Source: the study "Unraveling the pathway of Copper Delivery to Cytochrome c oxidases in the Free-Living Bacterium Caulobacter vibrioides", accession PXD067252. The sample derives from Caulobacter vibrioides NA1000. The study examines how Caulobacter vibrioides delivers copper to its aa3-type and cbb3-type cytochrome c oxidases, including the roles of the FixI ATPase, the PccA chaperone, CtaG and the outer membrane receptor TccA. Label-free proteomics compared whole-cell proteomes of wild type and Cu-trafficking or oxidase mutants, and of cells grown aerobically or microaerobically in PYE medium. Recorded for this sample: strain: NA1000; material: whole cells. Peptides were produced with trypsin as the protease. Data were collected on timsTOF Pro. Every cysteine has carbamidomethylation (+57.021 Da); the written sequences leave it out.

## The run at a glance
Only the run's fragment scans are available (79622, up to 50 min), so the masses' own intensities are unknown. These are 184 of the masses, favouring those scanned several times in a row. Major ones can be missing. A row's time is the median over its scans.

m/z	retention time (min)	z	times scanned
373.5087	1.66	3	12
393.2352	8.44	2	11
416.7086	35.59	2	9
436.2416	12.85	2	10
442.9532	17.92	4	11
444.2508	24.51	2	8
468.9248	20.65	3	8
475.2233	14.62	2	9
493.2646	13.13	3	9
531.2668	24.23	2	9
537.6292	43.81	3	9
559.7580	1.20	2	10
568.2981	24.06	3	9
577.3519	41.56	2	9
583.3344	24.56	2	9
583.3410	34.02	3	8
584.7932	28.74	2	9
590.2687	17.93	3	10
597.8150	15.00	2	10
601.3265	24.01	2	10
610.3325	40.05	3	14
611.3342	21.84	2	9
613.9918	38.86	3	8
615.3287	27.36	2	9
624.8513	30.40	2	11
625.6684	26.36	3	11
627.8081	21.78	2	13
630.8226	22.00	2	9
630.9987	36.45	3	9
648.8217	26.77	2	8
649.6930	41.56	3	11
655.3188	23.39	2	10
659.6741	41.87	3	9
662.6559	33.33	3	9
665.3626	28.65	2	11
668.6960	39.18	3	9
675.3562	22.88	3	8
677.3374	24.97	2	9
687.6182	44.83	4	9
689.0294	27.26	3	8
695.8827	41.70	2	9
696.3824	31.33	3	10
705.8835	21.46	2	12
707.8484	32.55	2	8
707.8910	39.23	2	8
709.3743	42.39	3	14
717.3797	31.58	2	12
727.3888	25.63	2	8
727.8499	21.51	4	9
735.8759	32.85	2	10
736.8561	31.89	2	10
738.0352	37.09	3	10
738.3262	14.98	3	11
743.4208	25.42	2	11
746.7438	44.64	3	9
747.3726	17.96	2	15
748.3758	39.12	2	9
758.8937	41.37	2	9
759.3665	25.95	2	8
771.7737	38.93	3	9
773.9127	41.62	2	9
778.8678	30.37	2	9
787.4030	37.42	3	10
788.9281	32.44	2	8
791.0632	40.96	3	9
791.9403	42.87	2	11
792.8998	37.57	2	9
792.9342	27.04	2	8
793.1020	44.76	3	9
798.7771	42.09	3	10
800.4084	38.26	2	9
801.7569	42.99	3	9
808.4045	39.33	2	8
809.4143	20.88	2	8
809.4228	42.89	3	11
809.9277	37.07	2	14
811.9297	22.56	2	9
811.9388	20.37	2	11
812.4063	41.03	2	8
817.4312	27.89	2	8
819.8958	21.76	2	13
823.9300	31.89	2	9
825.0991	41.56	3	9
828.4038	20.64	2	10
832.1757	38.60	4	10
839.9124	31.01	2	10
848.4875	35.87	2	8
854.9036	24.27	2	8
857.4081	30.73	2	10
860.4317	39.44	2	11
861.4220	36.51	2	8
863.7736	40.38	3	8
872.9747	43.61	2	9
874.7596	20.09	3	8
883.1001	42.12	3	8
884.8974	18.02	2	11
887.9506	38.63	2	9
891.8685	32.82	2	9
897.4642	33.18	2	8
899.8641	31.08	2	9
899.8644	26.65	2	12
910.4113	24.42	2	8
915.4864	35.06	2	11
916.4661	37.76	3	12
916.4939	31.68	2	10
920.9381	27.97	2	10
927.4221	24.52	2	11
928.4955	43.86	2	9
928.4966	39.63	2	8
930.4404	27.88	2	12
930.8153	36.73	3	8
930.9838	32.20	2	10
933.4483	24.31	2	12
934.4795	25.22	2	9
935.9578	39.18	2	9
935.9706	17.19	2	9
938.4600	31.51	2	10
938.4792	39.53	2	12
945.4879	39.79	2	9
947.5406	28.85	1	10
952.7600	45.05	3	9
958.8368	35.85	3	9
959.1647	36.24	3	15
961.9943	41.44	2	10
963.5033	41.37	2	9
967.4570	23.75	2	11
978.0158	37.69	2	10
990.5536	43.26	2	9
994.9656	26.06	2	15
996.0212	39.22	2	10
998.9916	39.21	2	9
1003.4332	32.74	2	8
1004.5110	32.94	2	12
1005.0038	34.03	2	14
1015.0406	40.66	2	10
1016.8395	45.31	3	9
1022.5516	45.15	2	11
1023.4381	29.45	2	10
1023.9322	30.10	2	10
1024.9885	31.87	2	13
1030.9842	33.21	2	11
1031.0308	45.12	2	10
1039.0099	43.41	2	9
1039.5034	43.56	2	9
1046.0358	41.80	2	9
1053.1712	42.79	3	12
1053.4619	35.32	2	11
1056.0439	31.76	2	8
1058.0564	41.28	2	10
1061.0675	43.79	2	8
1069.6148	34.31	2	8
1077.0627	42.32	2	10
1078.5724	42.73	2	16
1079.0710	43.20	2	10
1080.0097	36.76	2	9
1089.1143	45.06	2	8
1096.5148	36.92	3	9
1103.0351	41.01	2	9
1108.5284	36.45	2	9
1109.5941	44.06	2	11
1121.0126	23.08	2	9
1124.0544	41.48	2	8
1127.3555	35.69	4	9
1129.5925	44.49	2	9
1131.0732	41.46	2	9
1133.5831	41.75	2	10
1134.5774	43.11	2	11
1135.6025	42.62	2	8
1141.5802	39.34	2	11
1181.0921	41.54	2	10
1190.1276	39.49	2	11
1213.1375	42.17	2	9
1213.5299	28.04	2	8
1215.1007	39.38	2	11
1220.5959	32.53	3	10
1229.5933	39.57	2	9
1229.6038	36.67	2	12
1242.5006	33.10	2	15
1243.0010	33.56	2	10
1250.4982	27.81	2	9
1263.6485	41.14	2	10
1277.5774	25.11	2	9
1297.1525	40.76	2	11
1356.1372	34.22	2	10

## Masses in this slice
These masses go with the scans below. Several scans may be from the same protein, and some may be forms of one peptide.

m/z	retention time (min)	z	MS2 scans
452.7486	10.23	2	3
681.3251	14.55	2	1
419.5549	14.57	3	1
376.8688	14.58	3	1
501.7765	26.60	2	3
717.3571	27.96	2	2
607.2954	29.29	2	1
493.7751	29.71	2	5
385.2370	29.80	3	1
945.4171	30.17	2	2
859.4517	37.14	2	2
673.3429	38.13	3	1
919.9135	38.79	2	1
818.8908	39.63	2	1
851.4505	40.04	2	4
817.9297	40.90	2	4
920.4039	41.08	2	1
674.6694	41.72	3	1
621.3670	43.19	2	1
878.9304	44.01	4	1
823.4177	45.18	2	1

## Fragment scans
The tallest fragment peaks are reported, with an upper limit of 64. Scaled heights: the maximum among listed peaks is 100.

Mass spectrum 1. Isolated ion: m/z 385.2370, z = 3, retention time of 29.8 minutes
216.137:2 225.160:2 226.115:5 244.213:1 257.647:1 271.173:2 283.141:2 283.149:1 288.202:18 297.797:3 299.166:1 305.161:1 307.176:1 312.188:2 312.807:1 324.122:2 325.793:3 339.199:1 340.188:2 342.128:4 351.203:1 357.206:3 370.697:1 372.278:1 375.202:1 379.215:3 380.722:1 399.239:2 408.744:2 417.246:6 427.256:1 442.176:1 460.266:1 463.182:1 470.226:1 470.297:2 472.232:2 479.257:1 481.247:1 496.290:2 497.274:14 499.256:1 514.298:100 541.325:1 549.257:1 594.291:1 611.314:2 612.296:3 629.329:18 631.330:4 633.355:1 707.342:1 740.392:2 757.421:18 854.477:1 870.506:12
Shortlist:
  VALLKDPEIR: 99%
Marked peaks:
y4	514.298
y5	629.329
y2	288.202
y6	757.421
y4-NH3	497.274
y7	870.506
y3	417.246
internal-DPE	342.128
y6++	379.215
y5-NH3	612.296
y6-NH3	740.392
internal-PEI	340.188
y3-H2O	399.239
internal-DPE-H2O	324.122
y4-H2O	496.290
y5-H2O	611.314
internal-LLKD	470.297
y6-NH3++	370.697
internal-KDPE	470.226

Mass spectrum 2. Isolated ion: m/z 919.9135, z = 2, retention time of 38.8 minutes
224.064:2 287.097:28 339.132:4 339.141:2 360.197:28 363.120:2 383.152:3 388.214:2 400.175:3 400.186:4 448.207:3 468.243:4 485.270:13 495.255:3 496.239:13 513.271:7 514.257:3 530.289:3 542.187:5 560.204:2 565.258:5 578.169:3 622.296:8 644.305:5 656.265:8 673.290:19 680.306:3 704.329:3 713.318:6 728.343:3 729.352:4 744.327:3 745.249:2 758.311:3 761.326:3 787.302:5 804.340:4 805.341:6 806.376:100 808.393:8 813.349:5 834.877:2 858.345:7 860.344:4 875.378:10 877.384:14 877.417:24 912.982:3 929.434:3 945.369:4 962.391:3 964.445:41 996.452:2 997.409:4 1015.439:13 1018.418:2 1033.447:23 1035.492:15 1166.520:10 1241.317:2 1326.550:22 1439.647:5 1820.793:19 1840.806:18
Shortlist:
  NGDLLCMASAPSFDANR: 99%
Marked peaks:
y7	806.376
y9	964.445
y3	360.197
b3	287.097
y8	877.417
b10	1033.447
y12	1326.550
b6	673.290
y10	1035.492
a5	485.270
b10-H2O	1015.439
b5-NH3	496.239
b8	875.378
y11	1166.520
b6-NH3	656.265
y5	622.296
b8-NH3	858.345
b5	513.271
b7-NH3	787.302
y13	1439.647
b9-NH3	945.369
b4	400.186
b7	804.340
b9	962.391
b5-H2O	495.255
b4-NH3	383.152

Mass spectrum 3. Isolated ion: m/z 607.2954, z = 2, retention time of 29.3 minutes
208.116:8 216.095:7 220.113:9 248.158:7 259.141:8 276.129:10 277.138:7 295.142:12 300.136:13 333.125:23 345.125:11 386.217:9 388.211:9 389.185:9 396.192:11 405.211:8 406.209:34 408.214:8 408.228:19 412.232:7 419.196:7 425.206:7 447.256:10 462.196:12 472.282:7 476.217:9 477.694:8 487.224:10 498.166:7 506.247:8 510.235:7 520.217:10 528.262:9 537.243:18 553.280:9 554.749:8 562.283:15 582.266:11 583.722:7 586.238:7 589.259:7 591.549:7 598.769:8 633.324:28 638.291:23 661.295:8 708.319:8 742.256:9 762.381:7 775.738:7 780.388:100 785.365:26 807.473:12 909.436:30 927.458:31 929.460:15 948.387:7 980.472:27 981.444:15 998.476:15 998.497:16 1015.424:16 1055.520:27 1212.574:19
Shortlist:
  SAGAFFADQATK: 99%
Marked peaks:
y7	780.388
y8	927.458
y8-H2O	909.436
y6	633.324
y10	1055.520
y9-H2O	980.472
y9	998.497
y5	562.283
internal-FADQ	462.196
y4	447.256
y10++	528.262
b3	216.095
y7-H2O	762.381
y2	248.158

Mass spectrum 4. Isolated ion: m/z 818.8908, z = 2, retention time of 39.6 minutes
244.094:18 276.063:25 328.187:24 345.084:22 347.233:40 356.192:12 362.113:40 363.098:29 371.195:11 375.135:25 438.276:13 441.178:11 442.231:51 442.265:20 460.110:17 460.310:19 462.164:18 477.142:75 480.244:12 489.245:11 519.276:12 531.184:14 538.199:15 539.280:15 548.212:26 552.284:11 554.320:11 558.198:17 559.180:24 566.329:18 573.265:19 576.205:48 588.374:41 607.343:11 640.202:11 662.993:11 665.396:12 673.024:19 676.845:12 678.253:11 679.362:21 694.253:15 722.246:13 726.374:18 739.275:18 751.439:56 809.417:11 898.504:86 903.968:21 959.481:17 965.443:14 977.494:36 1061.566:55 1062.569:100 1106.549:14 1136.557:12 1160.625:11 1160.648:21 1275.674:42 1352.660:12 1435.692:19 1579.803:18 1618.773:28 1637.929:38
Shortlist:
  NSCDVYFYQISLK: 99%
Marked peaks:
y7	898.504
b4	477.142
y6	751.439
y8	1061.566
b5	576.205
y10	1275.674
y5	588.374
b3	362.113
y3	347.233
internal-SCD	363.098
a5	548.212
internal-CDV	375.135
internal-CD	276.063
b5-NH3	559.180
b3-NH3	345.084
internal-QISL	442.265
y4	460.310
y11	1435.692
internal-SCDV	462.164
b6	739.275
b5-H2O	558.198
b4-NH3	460.110
internal-CDVY	538.199
b6-NH3	722.246
internal-FYQI	552.284
y9	1160.625

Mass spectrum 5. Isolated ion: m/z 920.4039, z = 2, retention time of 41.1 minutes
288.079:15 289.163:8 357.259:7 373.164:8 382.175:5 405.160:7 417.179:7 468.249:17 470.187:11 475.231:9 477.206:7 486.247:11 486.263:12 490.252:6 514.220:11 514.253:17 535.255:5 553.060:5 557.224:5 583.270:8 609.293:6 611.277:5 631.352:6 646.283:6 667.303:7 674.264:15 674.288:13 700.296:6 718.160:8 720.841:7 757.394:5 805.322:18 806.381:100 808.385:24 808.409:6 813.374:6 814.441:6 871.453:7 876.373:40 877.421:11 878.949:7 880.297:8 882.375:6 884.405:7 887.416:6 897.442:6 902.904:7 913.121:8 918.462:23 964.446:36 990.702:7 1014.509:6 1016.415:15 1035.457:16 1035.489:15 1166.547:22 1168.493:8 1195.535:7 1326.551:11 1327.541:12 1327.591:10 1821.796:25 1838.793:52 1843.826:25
Against scan 2, the neutral mass is about 0.98 Da heavier. Shared peaks include that scan's y7, y8, y9, y10 and y12. Moved by the same mass: scan 2's b3 to 288.079, b5 to 514.253, b7 to 805.322, b8 to 876.373.
Shortlist:
  N[Deamidated]GDLLCMASAPSFDANR: 98%
Marked peaks:
y7	806.381
b8	876.373
y9	964.446
y11	1166.547
b7	805.322
b5	514.253
y10	1035.489
b3	288.079
b10-H2O	1016.415
b6	674.288
y12	1326.551
y8	877.421
y4	475.231
y2	289.163

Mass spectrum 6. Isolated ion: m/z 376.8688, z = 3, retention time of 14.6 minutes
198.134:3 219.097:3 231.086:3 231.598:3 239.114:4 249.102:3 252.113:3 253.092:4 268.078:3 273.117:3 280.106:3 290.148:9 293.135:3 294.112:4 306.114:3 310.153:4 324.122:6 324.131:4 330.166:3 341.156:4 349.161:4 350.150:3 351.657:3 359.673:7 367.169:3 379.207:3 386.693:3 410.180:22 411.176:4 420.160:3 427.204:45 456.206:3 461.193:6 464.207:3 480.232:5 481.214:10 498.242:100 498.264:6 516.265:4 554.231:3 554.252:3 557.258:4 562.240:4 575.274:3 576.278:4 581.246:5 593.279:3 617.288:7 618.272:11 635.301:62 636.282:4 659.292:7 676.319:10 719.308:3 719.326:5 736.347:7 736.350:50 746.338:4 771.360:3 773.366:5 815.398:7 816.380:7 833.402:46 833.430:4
Shortlist:
  PVVPTHAHDR: 99%
Marked peaks:
y4	498.242
y5	635.301
y7	833.402
y3	427.204
y3-NH3	410.180
y5-NH3	618.272
y4-NH3	481.214
y2	290.148
y7-H2O	815.398
internal-PTHAHD	659.292
y5-H2O	617.288
y6-H2O++	359.673
y6	736.347
y7-NH3	816.380
internal-HAHD	461.193
y6-NH3	719.326
y4-H2O	480.232
internal-HD	253.092
internal-AHD	324.131
internal-THA	310.153
internal-TH	239.114
y2-NH3	273.117

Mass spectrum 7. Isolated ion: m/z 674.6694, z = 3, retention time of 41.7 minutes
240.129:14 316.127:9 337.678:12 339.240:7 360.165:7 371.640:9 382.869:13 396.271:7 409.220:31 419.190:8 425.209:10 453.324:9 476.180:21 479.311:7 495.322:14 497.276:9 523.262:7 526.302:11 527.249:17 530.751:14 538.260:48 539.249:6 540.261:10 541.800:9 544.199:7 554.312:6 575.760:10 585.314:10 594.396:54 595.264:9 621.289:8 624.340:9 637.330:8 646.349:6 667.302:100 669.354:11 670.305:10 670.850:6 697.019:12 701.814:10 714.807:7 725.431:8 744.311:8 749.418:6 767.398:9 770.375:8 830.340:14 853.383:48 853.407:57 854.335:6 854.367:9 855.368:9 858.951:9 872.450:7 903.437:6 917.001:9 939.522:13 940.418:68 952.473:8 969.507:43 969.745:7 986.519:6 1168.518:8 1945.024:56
Shortlist:
  KAPVVVMEDLSWEEFSR: 99%
Marked peaks:
y5	667.302
y7	940.418
b6	594.396
y6	853.383
y4	538.260
b9	969.507
y3	409.220
y8++	527.249
b5	495.322
b12-H2O++	669.354
internal-PVVVM	526.302
y9-H2O++	575.760
b11++	585.314
b10++	541.800
internal-WE	316.127
b9-NH3	952.473
b7	725.431
y9	1168.518
y11++	714.807
y15-NH3++	903.437

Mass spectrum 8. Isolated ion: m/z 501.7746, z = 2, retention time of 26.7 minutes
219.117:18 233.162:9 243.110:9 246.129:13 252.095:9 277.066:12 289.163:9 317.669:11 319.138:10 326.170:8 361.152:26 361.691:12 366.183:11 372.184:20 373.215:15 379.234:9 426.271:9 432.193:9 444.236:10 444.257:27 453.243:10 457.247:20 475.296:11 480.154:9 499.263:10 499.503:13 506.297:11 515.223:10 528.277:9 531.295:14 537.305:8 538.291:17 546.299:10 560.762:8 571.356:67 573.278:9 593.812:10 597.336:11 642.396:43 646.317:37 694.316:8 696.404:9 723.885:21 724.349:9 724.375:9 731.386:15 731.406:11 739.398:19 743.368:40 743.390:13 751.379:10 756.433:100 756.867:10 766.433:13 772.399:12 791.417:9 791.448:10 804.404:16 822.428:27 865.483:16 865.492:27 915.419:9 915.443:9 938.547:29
Shortlist:
  M[Oxidation]VNAPSVLR: 90%
Marked peaks:
y7	756.433
y5	571.356
y6	642.396
b3	361.152
y7-NH3	739.398
a2	219.117
b4	432.193

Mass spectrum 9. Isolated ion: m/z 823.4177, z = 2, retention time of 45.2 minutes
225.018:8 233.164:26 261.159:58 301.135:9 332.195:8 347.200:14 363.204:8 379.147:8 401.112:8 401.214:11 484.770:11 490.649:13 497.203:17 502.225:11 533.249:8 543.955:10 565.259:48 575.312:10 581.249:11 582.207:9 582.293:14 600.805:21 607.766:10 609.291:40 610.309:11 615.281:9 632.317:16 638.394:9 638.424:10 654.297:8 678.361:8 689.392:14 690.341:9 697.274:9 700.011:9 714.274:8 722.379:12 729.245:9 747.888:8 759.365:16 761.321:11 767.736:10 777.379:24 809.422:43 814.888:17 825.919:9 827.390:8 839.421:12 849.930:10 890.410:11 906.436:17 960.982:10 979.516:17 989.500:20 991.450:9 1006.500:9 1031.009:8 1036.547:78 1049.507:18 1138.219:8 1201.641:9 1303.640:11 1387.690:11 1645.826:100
Shortlist:
  FLADYGGLSLFDATR: 99%
Marked peaks:
y10	1036.547
b2	261.159
y7	809.422
y5	609.291
a2	233.164
b9-H2O	906.436
y9	979.516
p-NH3++	814.888
y3	347.200
y6	722.379
b3	332.195

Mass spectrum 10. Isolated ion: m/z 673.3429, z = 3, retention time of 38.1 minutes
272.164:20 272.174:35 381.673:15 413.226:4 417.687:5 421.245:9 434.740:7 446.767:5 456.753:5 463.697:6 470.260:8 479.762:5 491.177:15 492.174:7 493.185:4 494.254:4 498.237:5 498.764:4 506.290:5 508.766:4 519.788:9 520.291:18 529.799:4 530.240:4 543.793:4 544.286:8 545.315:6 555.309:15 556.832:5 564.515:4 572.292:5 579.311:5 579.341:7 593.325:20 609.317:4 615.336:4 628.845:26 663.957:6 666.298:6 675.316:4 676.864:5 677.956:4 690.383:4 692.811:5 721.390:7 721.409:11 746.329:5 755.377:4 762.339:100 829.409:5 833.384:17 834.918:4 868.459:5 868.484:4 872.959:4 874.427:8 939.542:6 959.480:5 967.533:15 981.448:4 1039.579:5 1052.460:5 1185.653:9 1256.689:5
Shortlist:
  LKDHNLFVAFAPYDDPR: 90%
Marked peaks:
y6	762.339
y2	272.174
b11++	628.845
b10++	593.325
y7	833.384
y6++	381.673
internal-PYDD	491.177
b8	967.533
b9++	519.788
b10	1185.653
b7++	434.740
b6	721.390
a8	939.542
b7	868.459
b11	1256.689

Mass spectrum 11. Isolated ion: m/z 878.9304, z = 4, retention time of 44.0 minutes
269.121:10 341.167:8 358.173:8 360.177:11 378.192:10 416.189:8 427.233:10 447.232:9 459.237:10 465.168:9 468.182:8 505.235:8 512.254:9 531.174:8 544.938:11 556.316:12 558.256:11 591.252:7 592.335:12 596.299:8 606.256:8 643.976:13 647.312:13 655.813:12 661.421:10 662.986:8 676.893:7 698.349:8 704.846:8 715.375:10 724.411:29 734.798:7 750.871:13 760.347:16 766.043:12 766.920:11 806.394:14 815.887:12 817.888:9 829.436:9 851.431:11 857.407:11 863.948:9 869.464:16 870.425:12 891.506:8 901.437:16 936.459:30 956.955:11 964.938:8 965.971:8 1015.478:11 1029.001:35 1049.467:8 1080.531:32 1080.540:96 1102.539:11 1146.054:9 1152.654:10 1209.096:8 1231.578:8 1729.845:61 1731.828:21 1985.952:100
Shortlist:
  HGPTSEWDTAAGHAVLVAAGGAFTQPDGSPFLYGK: 90%
Marked peaks:
b21	1985.952
y10	1080.540
b17	1729.845
b22++	1029.001
b19++	936.459
y6	724.411
b28+++	901.437
b16++	815.887
b23++	1102.539
y8-NH3	851.431
y11-NH3++	596.299
b6-H2O	591.252

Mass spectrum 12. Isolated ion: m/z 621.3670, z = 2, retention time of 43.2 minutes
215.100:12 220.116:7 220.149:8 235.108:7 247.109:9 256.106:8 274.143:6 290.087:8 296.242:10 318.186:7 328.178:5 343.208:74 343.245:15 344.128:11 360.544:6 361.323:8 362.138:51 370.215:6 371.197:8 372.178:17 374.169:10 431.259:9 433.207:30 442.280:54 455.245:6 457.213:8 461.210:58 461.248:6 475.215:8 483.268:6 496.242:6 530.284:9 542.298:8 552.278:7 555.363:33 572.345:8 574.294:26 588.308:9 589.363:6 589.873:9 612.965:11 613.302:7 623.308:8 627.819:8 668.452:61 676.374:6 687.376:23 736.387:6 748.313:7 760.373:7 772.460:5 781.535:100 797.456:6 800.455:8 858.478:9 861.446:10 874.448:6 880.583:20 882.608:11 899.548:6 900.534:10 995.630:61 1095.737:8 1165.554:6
Shortlist:
  M[Oxidation]VDVLLLVPAR: 99%
Marked peaks:
y7	781.535
y3	343.208
y6	668.452
y9	995.630
b4	461.210
y4	442.280
b3	362.138
y5	555.363
b5	574.294
b6	687.376
y8	880.583
b3-H2O	344.128
b2	247.109
b7	800.455
a7	772.460

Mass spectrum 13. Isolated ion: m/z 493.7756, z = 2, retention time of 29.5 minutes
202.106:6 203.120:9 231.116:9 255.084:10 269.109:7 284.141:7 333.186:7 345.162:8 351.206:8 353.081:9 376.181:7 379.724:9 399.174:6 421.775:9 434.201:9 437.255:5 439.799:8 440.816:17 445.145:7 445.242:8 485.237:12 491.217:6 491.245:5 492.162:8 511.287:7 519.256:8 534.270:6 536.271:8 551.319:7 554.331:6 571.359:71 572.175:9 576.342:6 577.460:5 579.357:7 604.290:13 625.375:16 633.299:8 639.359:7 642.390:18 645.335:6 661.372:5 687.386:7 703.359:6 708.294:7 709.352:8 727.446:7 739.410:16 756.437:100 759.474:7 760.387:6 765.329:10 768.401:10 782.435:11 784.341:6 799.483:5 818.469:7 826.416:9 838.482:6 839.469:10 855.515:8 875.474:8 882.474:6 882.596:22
Compared with scan 8, this peptide measures about 16.00 Da lighter. Recurring here: scan 8's y5, y6 and y7. Shifted by that mass: scan 8's b3 to 345.162.
Shortlist:
  MVNAPSVLR: 99%
Marked peaks:
y7	756.437
y5	571.359
y6	642.390
y7-NH3	739.410
y6-NH3	625.375
b2	231.116
a2	203.120
b3	345.162
y8	855.515
y8-NH3	838.482
b4-NH3	399.174
y5-NH3	554.331

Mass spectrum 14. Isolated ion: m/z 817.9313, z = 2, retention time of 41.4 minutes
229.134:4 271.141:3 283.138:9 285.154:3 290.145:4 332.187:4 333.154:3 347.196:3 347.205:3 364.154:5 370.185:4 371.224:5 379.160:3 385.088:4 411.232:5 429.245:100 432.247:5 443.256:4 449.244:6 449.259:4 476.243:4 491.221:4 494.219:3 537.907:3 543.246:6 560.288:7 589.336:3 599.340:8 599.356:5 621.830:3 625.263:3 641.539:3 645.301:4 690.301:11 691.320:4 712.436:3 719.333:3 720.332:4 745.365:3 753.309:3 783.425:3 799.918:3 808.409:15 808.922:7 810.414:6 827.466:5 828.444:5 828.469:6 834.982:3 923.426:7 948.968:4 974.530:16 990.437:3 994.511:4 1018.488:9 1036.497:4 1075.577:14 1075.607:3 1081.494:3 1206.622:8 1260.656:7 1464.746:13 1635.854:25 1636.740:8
Shortlist:
  AVGFGQTFDIGIPGQK: 99%
Marked peaks:
y4	429.245
y9	974.530
b8	808.409
y10	1075.577
y14	1464.746
internal-PGQ	283.138
b10-H2O	1018.488
b12	1206.622
b9	923.426
y12	1260.656
b6	560.288
p-H2O++	808.922
b6-NH3	543.246
y4-H2O	411.232
y8	827.466
y6	599.356
y3	332.187
b10	1036.497
internal-FGQ	333.154
y12-H2O++	621.830
y7	712.436

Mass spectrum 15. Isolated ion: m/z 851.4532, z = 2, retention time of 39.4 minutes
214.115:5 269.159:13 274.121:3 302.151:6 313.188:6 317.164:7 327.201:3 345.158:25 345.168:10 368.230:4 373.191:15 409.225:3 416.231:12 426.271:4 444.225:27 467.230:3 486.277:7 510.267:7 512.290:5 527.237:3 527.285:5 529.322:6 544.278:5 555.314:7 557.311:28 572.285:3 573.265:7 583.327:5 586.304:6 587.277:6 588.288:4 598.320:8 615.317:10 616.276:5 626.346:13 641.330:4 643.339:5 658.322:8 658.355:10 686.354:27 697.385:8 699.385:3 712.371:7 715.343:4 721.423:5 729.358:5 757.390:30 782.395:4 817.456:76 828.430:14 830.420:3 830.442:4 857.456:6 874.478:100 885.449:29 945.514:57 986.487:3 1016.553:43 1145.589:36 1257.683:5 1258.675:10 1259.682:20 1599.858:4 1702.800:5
Shortlist:
  AAAMVLEAAGPPLTYAR: 99%
Marked peaks:
y8	874.478
y7	817.456
y9	945.514
y10	1016.553
y11	1145.589
b8	757.390
b10	885.449
b6	557.311
b7	686.354
b5	444.225
b4	345.158
internal-AAMV	373.191
b9	828.430
a5	416.231
a7	658.355
y12	1258.675
a4	317.164
y4	510.267
internal-AMV	302.151
y8-NH3	857.456
b3	214.115
internal-PPLTYA	643.339
internal-AAM	274.121

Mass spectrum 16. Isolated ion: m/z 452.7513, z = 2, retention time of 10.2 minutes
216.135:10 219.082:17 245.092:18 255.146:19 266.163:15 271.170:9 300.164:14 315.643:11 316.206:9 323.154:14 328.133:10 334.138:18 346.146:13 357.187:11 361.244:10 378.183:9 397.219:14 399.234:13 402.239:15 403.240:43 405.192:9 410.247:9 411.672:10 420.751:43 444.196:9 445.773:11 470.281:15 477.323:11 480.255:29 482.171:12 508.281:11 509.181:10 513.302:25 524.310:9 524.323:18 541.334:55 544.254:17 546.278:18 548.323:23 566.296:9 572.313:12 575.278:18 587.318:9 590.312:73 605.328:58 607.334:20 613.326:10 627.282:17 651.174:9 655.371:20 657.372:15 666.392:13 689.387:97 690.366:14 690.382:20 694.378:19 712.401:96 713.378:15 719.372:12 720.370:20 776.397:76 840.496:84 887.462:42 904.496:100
Shortlist:
  KGNPM[Oxidation]TIK: 99%
Marked peaks:
p	904.496
y7-CH4SO	712.401
y7	776.397
y5	605.328
y5-CH4SO	541.334
p-CH4SO++	420.751
b5-CH4SO	480.255
b5	544.254
b6-H2O	627.282
b4	397.219
b6++	323.154
b3	300.164
y6	719.372
y4	508.281
y3	361.244
y5-H2O	587.318

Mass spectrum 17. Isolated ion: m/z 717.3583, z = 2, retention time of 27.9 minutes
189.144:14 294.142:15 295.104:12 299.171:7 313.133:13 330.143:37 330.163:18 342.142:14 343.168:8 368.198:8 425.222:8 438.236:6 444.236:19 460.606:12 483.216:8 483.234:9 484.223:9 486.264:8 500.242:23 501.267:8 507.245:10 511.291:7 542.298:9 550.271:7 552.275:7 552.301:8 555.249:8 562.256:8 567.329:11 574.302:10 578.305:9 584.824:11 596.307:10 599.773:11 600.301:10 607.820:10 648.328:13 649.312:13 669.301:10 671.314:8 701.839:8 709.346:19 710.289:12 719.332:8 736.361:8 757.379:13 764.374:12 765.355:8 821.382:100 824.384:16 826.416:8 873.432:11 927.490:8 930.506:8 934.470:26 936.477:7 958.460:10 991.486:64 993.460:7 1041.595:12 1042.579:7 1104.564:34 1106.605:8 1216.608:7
Shortlist:
  NSQLGLGDVQM[Oxidation]AGK: 90%
Marked peaks:
y8	821.382
y10	991.486
b3	330.143
y11	1104.564
y9	934.470
b5	500.242
y7	764.374
y12-H2O++	607.820
b6-NH3	596.307
b5-NH3	483.216
y10-CH4SO	927.490
b4-H2O	425.222
internal-QLG	299.171
y5	550.271

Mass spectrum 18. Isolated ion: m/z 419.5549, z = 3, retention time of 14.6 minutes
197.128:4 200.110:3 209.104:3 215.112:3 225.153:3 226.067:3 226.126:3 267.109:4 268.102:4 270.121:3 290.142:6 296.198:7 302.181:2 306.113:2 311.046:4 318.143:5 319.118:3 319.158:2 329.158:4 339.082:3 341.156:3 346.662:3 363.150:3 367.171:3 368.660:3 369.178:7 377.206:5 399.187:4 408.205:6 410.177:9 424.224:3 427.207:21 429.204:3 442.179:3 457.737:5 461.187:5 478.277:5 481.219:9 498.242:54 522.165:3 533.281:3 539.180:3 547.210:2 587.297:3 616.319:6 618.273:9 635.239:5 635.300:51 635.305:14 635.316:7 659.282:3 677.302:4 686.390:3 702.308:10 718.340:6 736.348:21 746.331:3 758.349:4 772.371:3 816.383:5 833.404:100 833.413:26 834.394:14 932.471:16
Compared with scan 6, this peptide measures about 128.06 Da heavier. The peaks in common include scan 6's y3, y4, y5, y6 and y7.
Shortlist:
  GAPVVPTHAHDR: 99%
Marked peaks:
y7	833.404
y4	498.242
y5	635.300
y3	427.207
y6	736.348
y8	932.471
y4-NH3	481.219
y3-NH3	410.177
y5-NH3	618.273
internal-PVV	296.198
y6-H2O	718.340
internal-HAHD	461.187
y8-H2O++	457.737
internal-PV	197.128
internal-HA	209.104

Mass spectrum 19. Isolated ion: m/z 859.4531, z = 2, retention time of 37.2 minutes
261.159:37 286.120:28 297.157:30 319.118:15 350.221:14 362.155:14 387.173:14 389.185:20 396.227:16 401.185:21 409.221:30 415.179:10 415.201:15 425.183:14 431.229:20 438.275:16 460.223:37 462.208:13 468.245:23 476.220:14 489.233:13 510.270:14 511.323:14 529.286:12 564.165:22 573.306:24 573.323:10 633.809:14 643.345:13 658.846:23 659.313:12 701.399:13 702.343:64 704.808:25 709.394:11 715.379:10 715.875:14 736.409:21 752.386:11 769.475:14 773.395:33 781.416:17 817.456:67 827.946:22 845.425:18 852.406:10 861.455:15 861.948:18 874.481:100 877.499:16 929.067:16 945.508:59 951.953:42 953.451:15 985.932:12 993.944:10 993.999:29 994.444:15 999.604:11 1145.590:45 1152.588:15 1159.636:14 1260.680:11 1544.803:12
Against scan 15, this peptide measures about 16.00 Da heavier. The peaks in common include scan 15's y4, y7, y8, y9 and y11. Shifted by that mass: that scan's b5 to 460.223, b6 to 573.306, b7 to 702.343, b8 to 773.395.
Shortlist:
  AAAM[Oxidation]VLEAAGPPLTYAR: 99%
Marked peaks:
y8	874.481
y7	817.456
b7	702.343
y9	945.508
y11	1145.590
b5	460.223
b8	773.395
b4-CH4SO	297.157
y3	409.221
b6	573.306
internal-AM[Oxidation]VL	431.229
internal-AAM[Oxidation]V	389.185
b5-CH4SO	396.227
y4	510.270
internal-PPLTYA	643.345

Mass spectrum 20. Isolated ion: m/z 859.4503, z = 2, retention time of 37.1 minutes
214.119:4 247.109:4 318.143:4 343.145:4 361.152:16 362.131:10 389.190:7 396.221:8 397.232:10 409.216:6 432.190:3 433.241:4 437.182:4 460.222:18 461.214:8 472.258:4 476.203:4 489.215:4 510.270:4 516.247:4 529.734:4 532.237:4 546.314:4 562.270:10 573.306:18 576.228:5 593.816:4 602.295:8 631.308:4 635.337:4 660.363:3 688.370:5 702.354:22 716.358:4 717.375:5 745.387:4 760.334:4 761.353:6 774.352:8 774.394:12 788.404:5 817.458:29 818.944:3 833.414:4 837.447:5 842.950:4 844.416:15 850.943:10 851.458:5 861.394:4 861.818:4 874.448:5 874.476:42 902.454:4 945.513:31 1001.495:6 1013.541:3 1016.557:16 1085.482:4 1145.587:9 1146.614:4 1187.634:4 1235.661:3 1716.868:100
Same precursor as scan 19 and at about the same time. The peaks in common include scan 19's b6, b7, y3, y4, y7, y8, y9 and y11.
Shortlist:
  AAAM[Oxidation]VLEAAGPPLTYAR: 99%
Marked peaks:
y8	874.476
y9	945.513
y7	817.458
b7	702.354
b6	573.306
b5	460.222
y10	1016.557
b4	361.152
b9	844.416
p-NH3++	850.943
y11	1145.587
b5-CH4SO	396.221
y3	409.216
b10-CH4SO	837.447
y15++	788.404
internal-M[Oxidation]V	247.109
b3	214.119
b4-H2O	343.145
y4	510.270

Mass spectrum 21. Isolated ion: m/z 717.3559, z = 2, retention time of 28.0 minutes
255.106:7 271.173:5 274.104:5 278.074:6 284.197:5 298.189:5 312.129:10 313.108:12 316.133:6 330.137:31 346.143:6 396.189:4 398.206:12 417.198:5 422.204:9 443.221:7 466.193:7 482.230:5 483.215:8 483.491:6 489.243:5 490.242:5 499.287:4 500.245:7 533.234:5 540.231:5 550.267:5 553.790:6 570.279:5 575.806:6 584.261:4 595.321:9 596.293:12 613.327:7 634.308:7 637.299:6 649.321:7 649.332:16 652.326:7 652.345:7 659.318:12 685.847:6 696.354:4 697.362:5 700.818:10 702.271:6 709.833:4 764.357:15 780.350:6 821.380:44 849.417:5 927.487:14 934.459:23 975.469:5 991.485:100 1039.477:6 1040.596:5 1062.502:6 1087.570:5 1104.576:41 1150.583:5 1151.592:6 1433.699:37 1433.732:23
The same precursor as scan 17 and at about the same time. Recurring here: that scan's b3, b5, y5, y7, y8, y9, y10 and y11.
Shortlist:
  NSQLGLGDVQM[Oxidation]AGK: 99%
Marked peaks:
y10	991.485
y8	821.380
y11	1104.576
p	1433.699
b3	330.137
y9	934.459
y6	649.332
y7	764.357
y10-CH4SO	927.487
b6-NH3	596.293
b3-H2O	312.129
b6-H2O	595.321
y4	422.204
b5-NH3	483.215
b5	500.245
b6	613.327
b7-H2O	652.345
b4	443.221
b5-H2O	482.230
y5-NH3	533.234
internal-LGL	284.197
y5	550.267

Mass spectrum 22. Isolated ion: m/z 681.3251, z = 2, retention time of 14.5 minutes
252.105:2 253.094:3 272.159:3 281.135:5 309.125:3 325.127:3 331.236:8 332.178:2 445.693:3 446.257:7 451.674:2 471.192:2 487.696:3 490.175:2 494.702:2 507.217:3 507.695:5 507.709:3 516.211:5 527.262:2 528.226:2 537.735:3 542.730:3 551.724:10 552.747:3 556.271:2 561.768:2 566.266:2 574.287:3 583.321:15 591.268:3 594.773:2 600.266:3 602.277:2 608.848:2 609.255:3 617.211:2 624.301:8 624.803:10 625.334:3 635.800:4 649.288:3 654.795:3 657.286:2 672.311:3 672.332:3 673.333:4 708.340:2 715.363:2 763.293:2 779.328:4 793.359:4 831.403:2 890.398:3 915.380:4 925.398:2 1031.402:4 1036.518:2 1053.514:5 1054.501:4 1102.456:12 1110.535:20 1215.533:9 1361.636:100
Shortlist:
  GGHGPQNMHDAIK: 99%
Marked peaks:
p	1361.636
y10	1110.535
y5	583.321
b11	1102.456
b11++	551.724
y11++ isotope	624.803
b12	1215.533
y3	331.236
y11++	624.301
y4	446.257
b10-NH3++	507.695
a4	281.135
b10++	516.211
y9	1053.514
b8	779.328
b10	1031.402
p-H2O++	672.311
b4	309.125
b11-H2O++	542.730
b3	252.105
y9++	527.262

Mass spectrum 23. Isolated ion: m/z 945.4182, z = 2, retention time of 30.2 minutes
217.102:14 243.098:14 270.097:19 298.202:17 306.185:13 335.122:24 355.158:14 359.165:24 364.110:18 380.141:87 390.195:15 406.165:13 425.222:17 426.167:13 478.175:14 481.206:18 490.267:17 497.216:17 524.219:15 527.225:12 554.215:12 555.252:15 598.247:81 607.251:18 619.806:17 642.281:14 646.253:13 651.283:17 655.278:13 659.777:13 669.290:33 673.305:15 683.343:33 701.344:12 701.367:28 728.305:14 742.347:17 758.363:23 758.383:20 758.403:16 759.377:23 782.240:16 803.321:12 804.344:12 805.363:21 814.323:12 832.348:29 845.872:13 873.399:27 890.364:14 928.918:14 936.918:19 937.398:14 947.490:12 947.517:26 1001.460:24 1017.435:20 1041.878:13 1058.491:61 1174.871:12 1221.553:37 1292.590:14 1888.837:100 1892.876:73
Shortlist:
  TDYFAAYGQDGPNGQGTK: 99%
Marked peaks:
b3	380.141
b5	598.247
y11	1058.491
y12	1221.553
b6	669.290
y7-H2O	683.343
b7	832.348
y7	701.367
y9	873.399
y10	1001.460
b9	1017.435
y8	758.383
p-NH3++	936.918
b6-H2O	651.283
y5	490.267
y14-H2O++	673.305
internal-PNGQGT	555.252
y13	1292.590
internal-DYF	426.167

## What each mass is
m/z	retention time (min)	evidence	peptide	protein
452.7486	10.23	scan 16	KGNPM[Oxidation]TIK	Glutathione peroxidase (A0A0H3CBN3)
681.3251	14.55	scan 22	GGHGPQNMHDAIK	Cell elongation specific D,D-transpeptidase (A0A0H3C8J0)
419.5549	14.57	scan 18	GAPVVPTHAHDR	ATP-grasp domain protein (A0A0H3CDC5)
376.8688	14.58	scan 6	PVVPTHAHDR	ATP-grasp domain protein (A0A0H3CDC5)
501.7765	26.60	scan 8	M[Oxidation]VNAPSVLR	ATP-grasp domain protein (A0A0H3CDC5)
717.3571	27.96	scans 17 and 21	NSQLGLGDVQM[Oxidation]AGK	Cell elongation specific D,D-transpeptidase (A0A0H3C8J0)
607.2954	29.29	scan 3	SAGAFFADQATK	sapA
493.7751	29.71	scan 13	MVNAPSVLR	ATP-grasp domain protein (A0A0H3CDC5)
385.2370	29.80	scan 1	VALLKDPEIR	Cell elongation specific D,D-transpeptidase (A0A0H3C8J0)
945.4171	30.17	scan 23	TDYFAAYGQDGPNGQGTK	sapA
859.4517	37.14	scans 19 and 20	AAAM[Oxidation]VLEAAGPPLTYAR	ATP-grasp domain protein (A0A0H3CDC5)
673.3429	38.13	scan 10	LKDHNLFVAFAPYDDPR	Cell elongation specific D,D-transpeptidase (A0A0H3C8J0)
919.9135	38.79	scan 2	NGDLLCMASAPSFDANR	Cell elongation specific D,D-transpeptidase (A0A0H3C8J0)
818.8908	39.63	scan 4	NSCDVYFYQISLK	Cell elongation specific D,D-transpeptidase (A0A0H3C8J0)
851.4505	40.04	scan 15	AAAMVLEAAGPPLTYAR	ATP-grasp domain protein (A0A0H3CDC5)
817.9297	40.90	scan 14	AVGFGQTFDIGIPGQK	Cell elongation specific D,D-transpeptidase (A0A0H3C8J0)
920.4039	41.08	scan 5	N[Deamidated]GDLLCMASAPSFDANR	Cell elongation specific D,D-transpeptidase (A0A0H3C8J0)
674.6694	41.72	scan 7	KAPVVVMEDLSWEEFSR	Cell elongation specific D,D-transpeptidase (A0A0H3C8J0)
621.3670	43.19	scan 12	M[Oxidation]VDVLLLVPAR	ATP-grasp domain protein (A0A0H3CDC5)
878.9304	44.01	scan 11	HGPTSEWDTAAGHAVLVAAGGAFTQPDGSPFLYGK	cysQ
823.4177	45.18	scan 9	FLADYGGLSLFDATR	sapA

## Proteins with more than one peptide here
- Scans 1, 2, 4, 5, 7, 10, 14, 17, 21 and 22: 8 peptides of Cell elongation specific D,D-transpeptidase (CCNA_01615, A0A0H3C8J0). These scans cover residues 130-146, 286-302, 376-401, 413-428, 537-550, 574-590 and 618-627 of its 672 residues.
- Scans 3, 9 and 23: 3 peptides of Secreted protease sapA (sapA, A0A0H3C6K3). These scans cover residues 551-565, 589-606 and 628-639 of its 658 residues.
- Scans 6, 8, 12, 13, 15, 18, 19 and 20: 5 peptides of ATP-grasp domain protein (CCNA_03848, A0A0H3CDC5). These scans cover residues 1-11, 84-92, 107-118 and 225-241 of its 285 residues.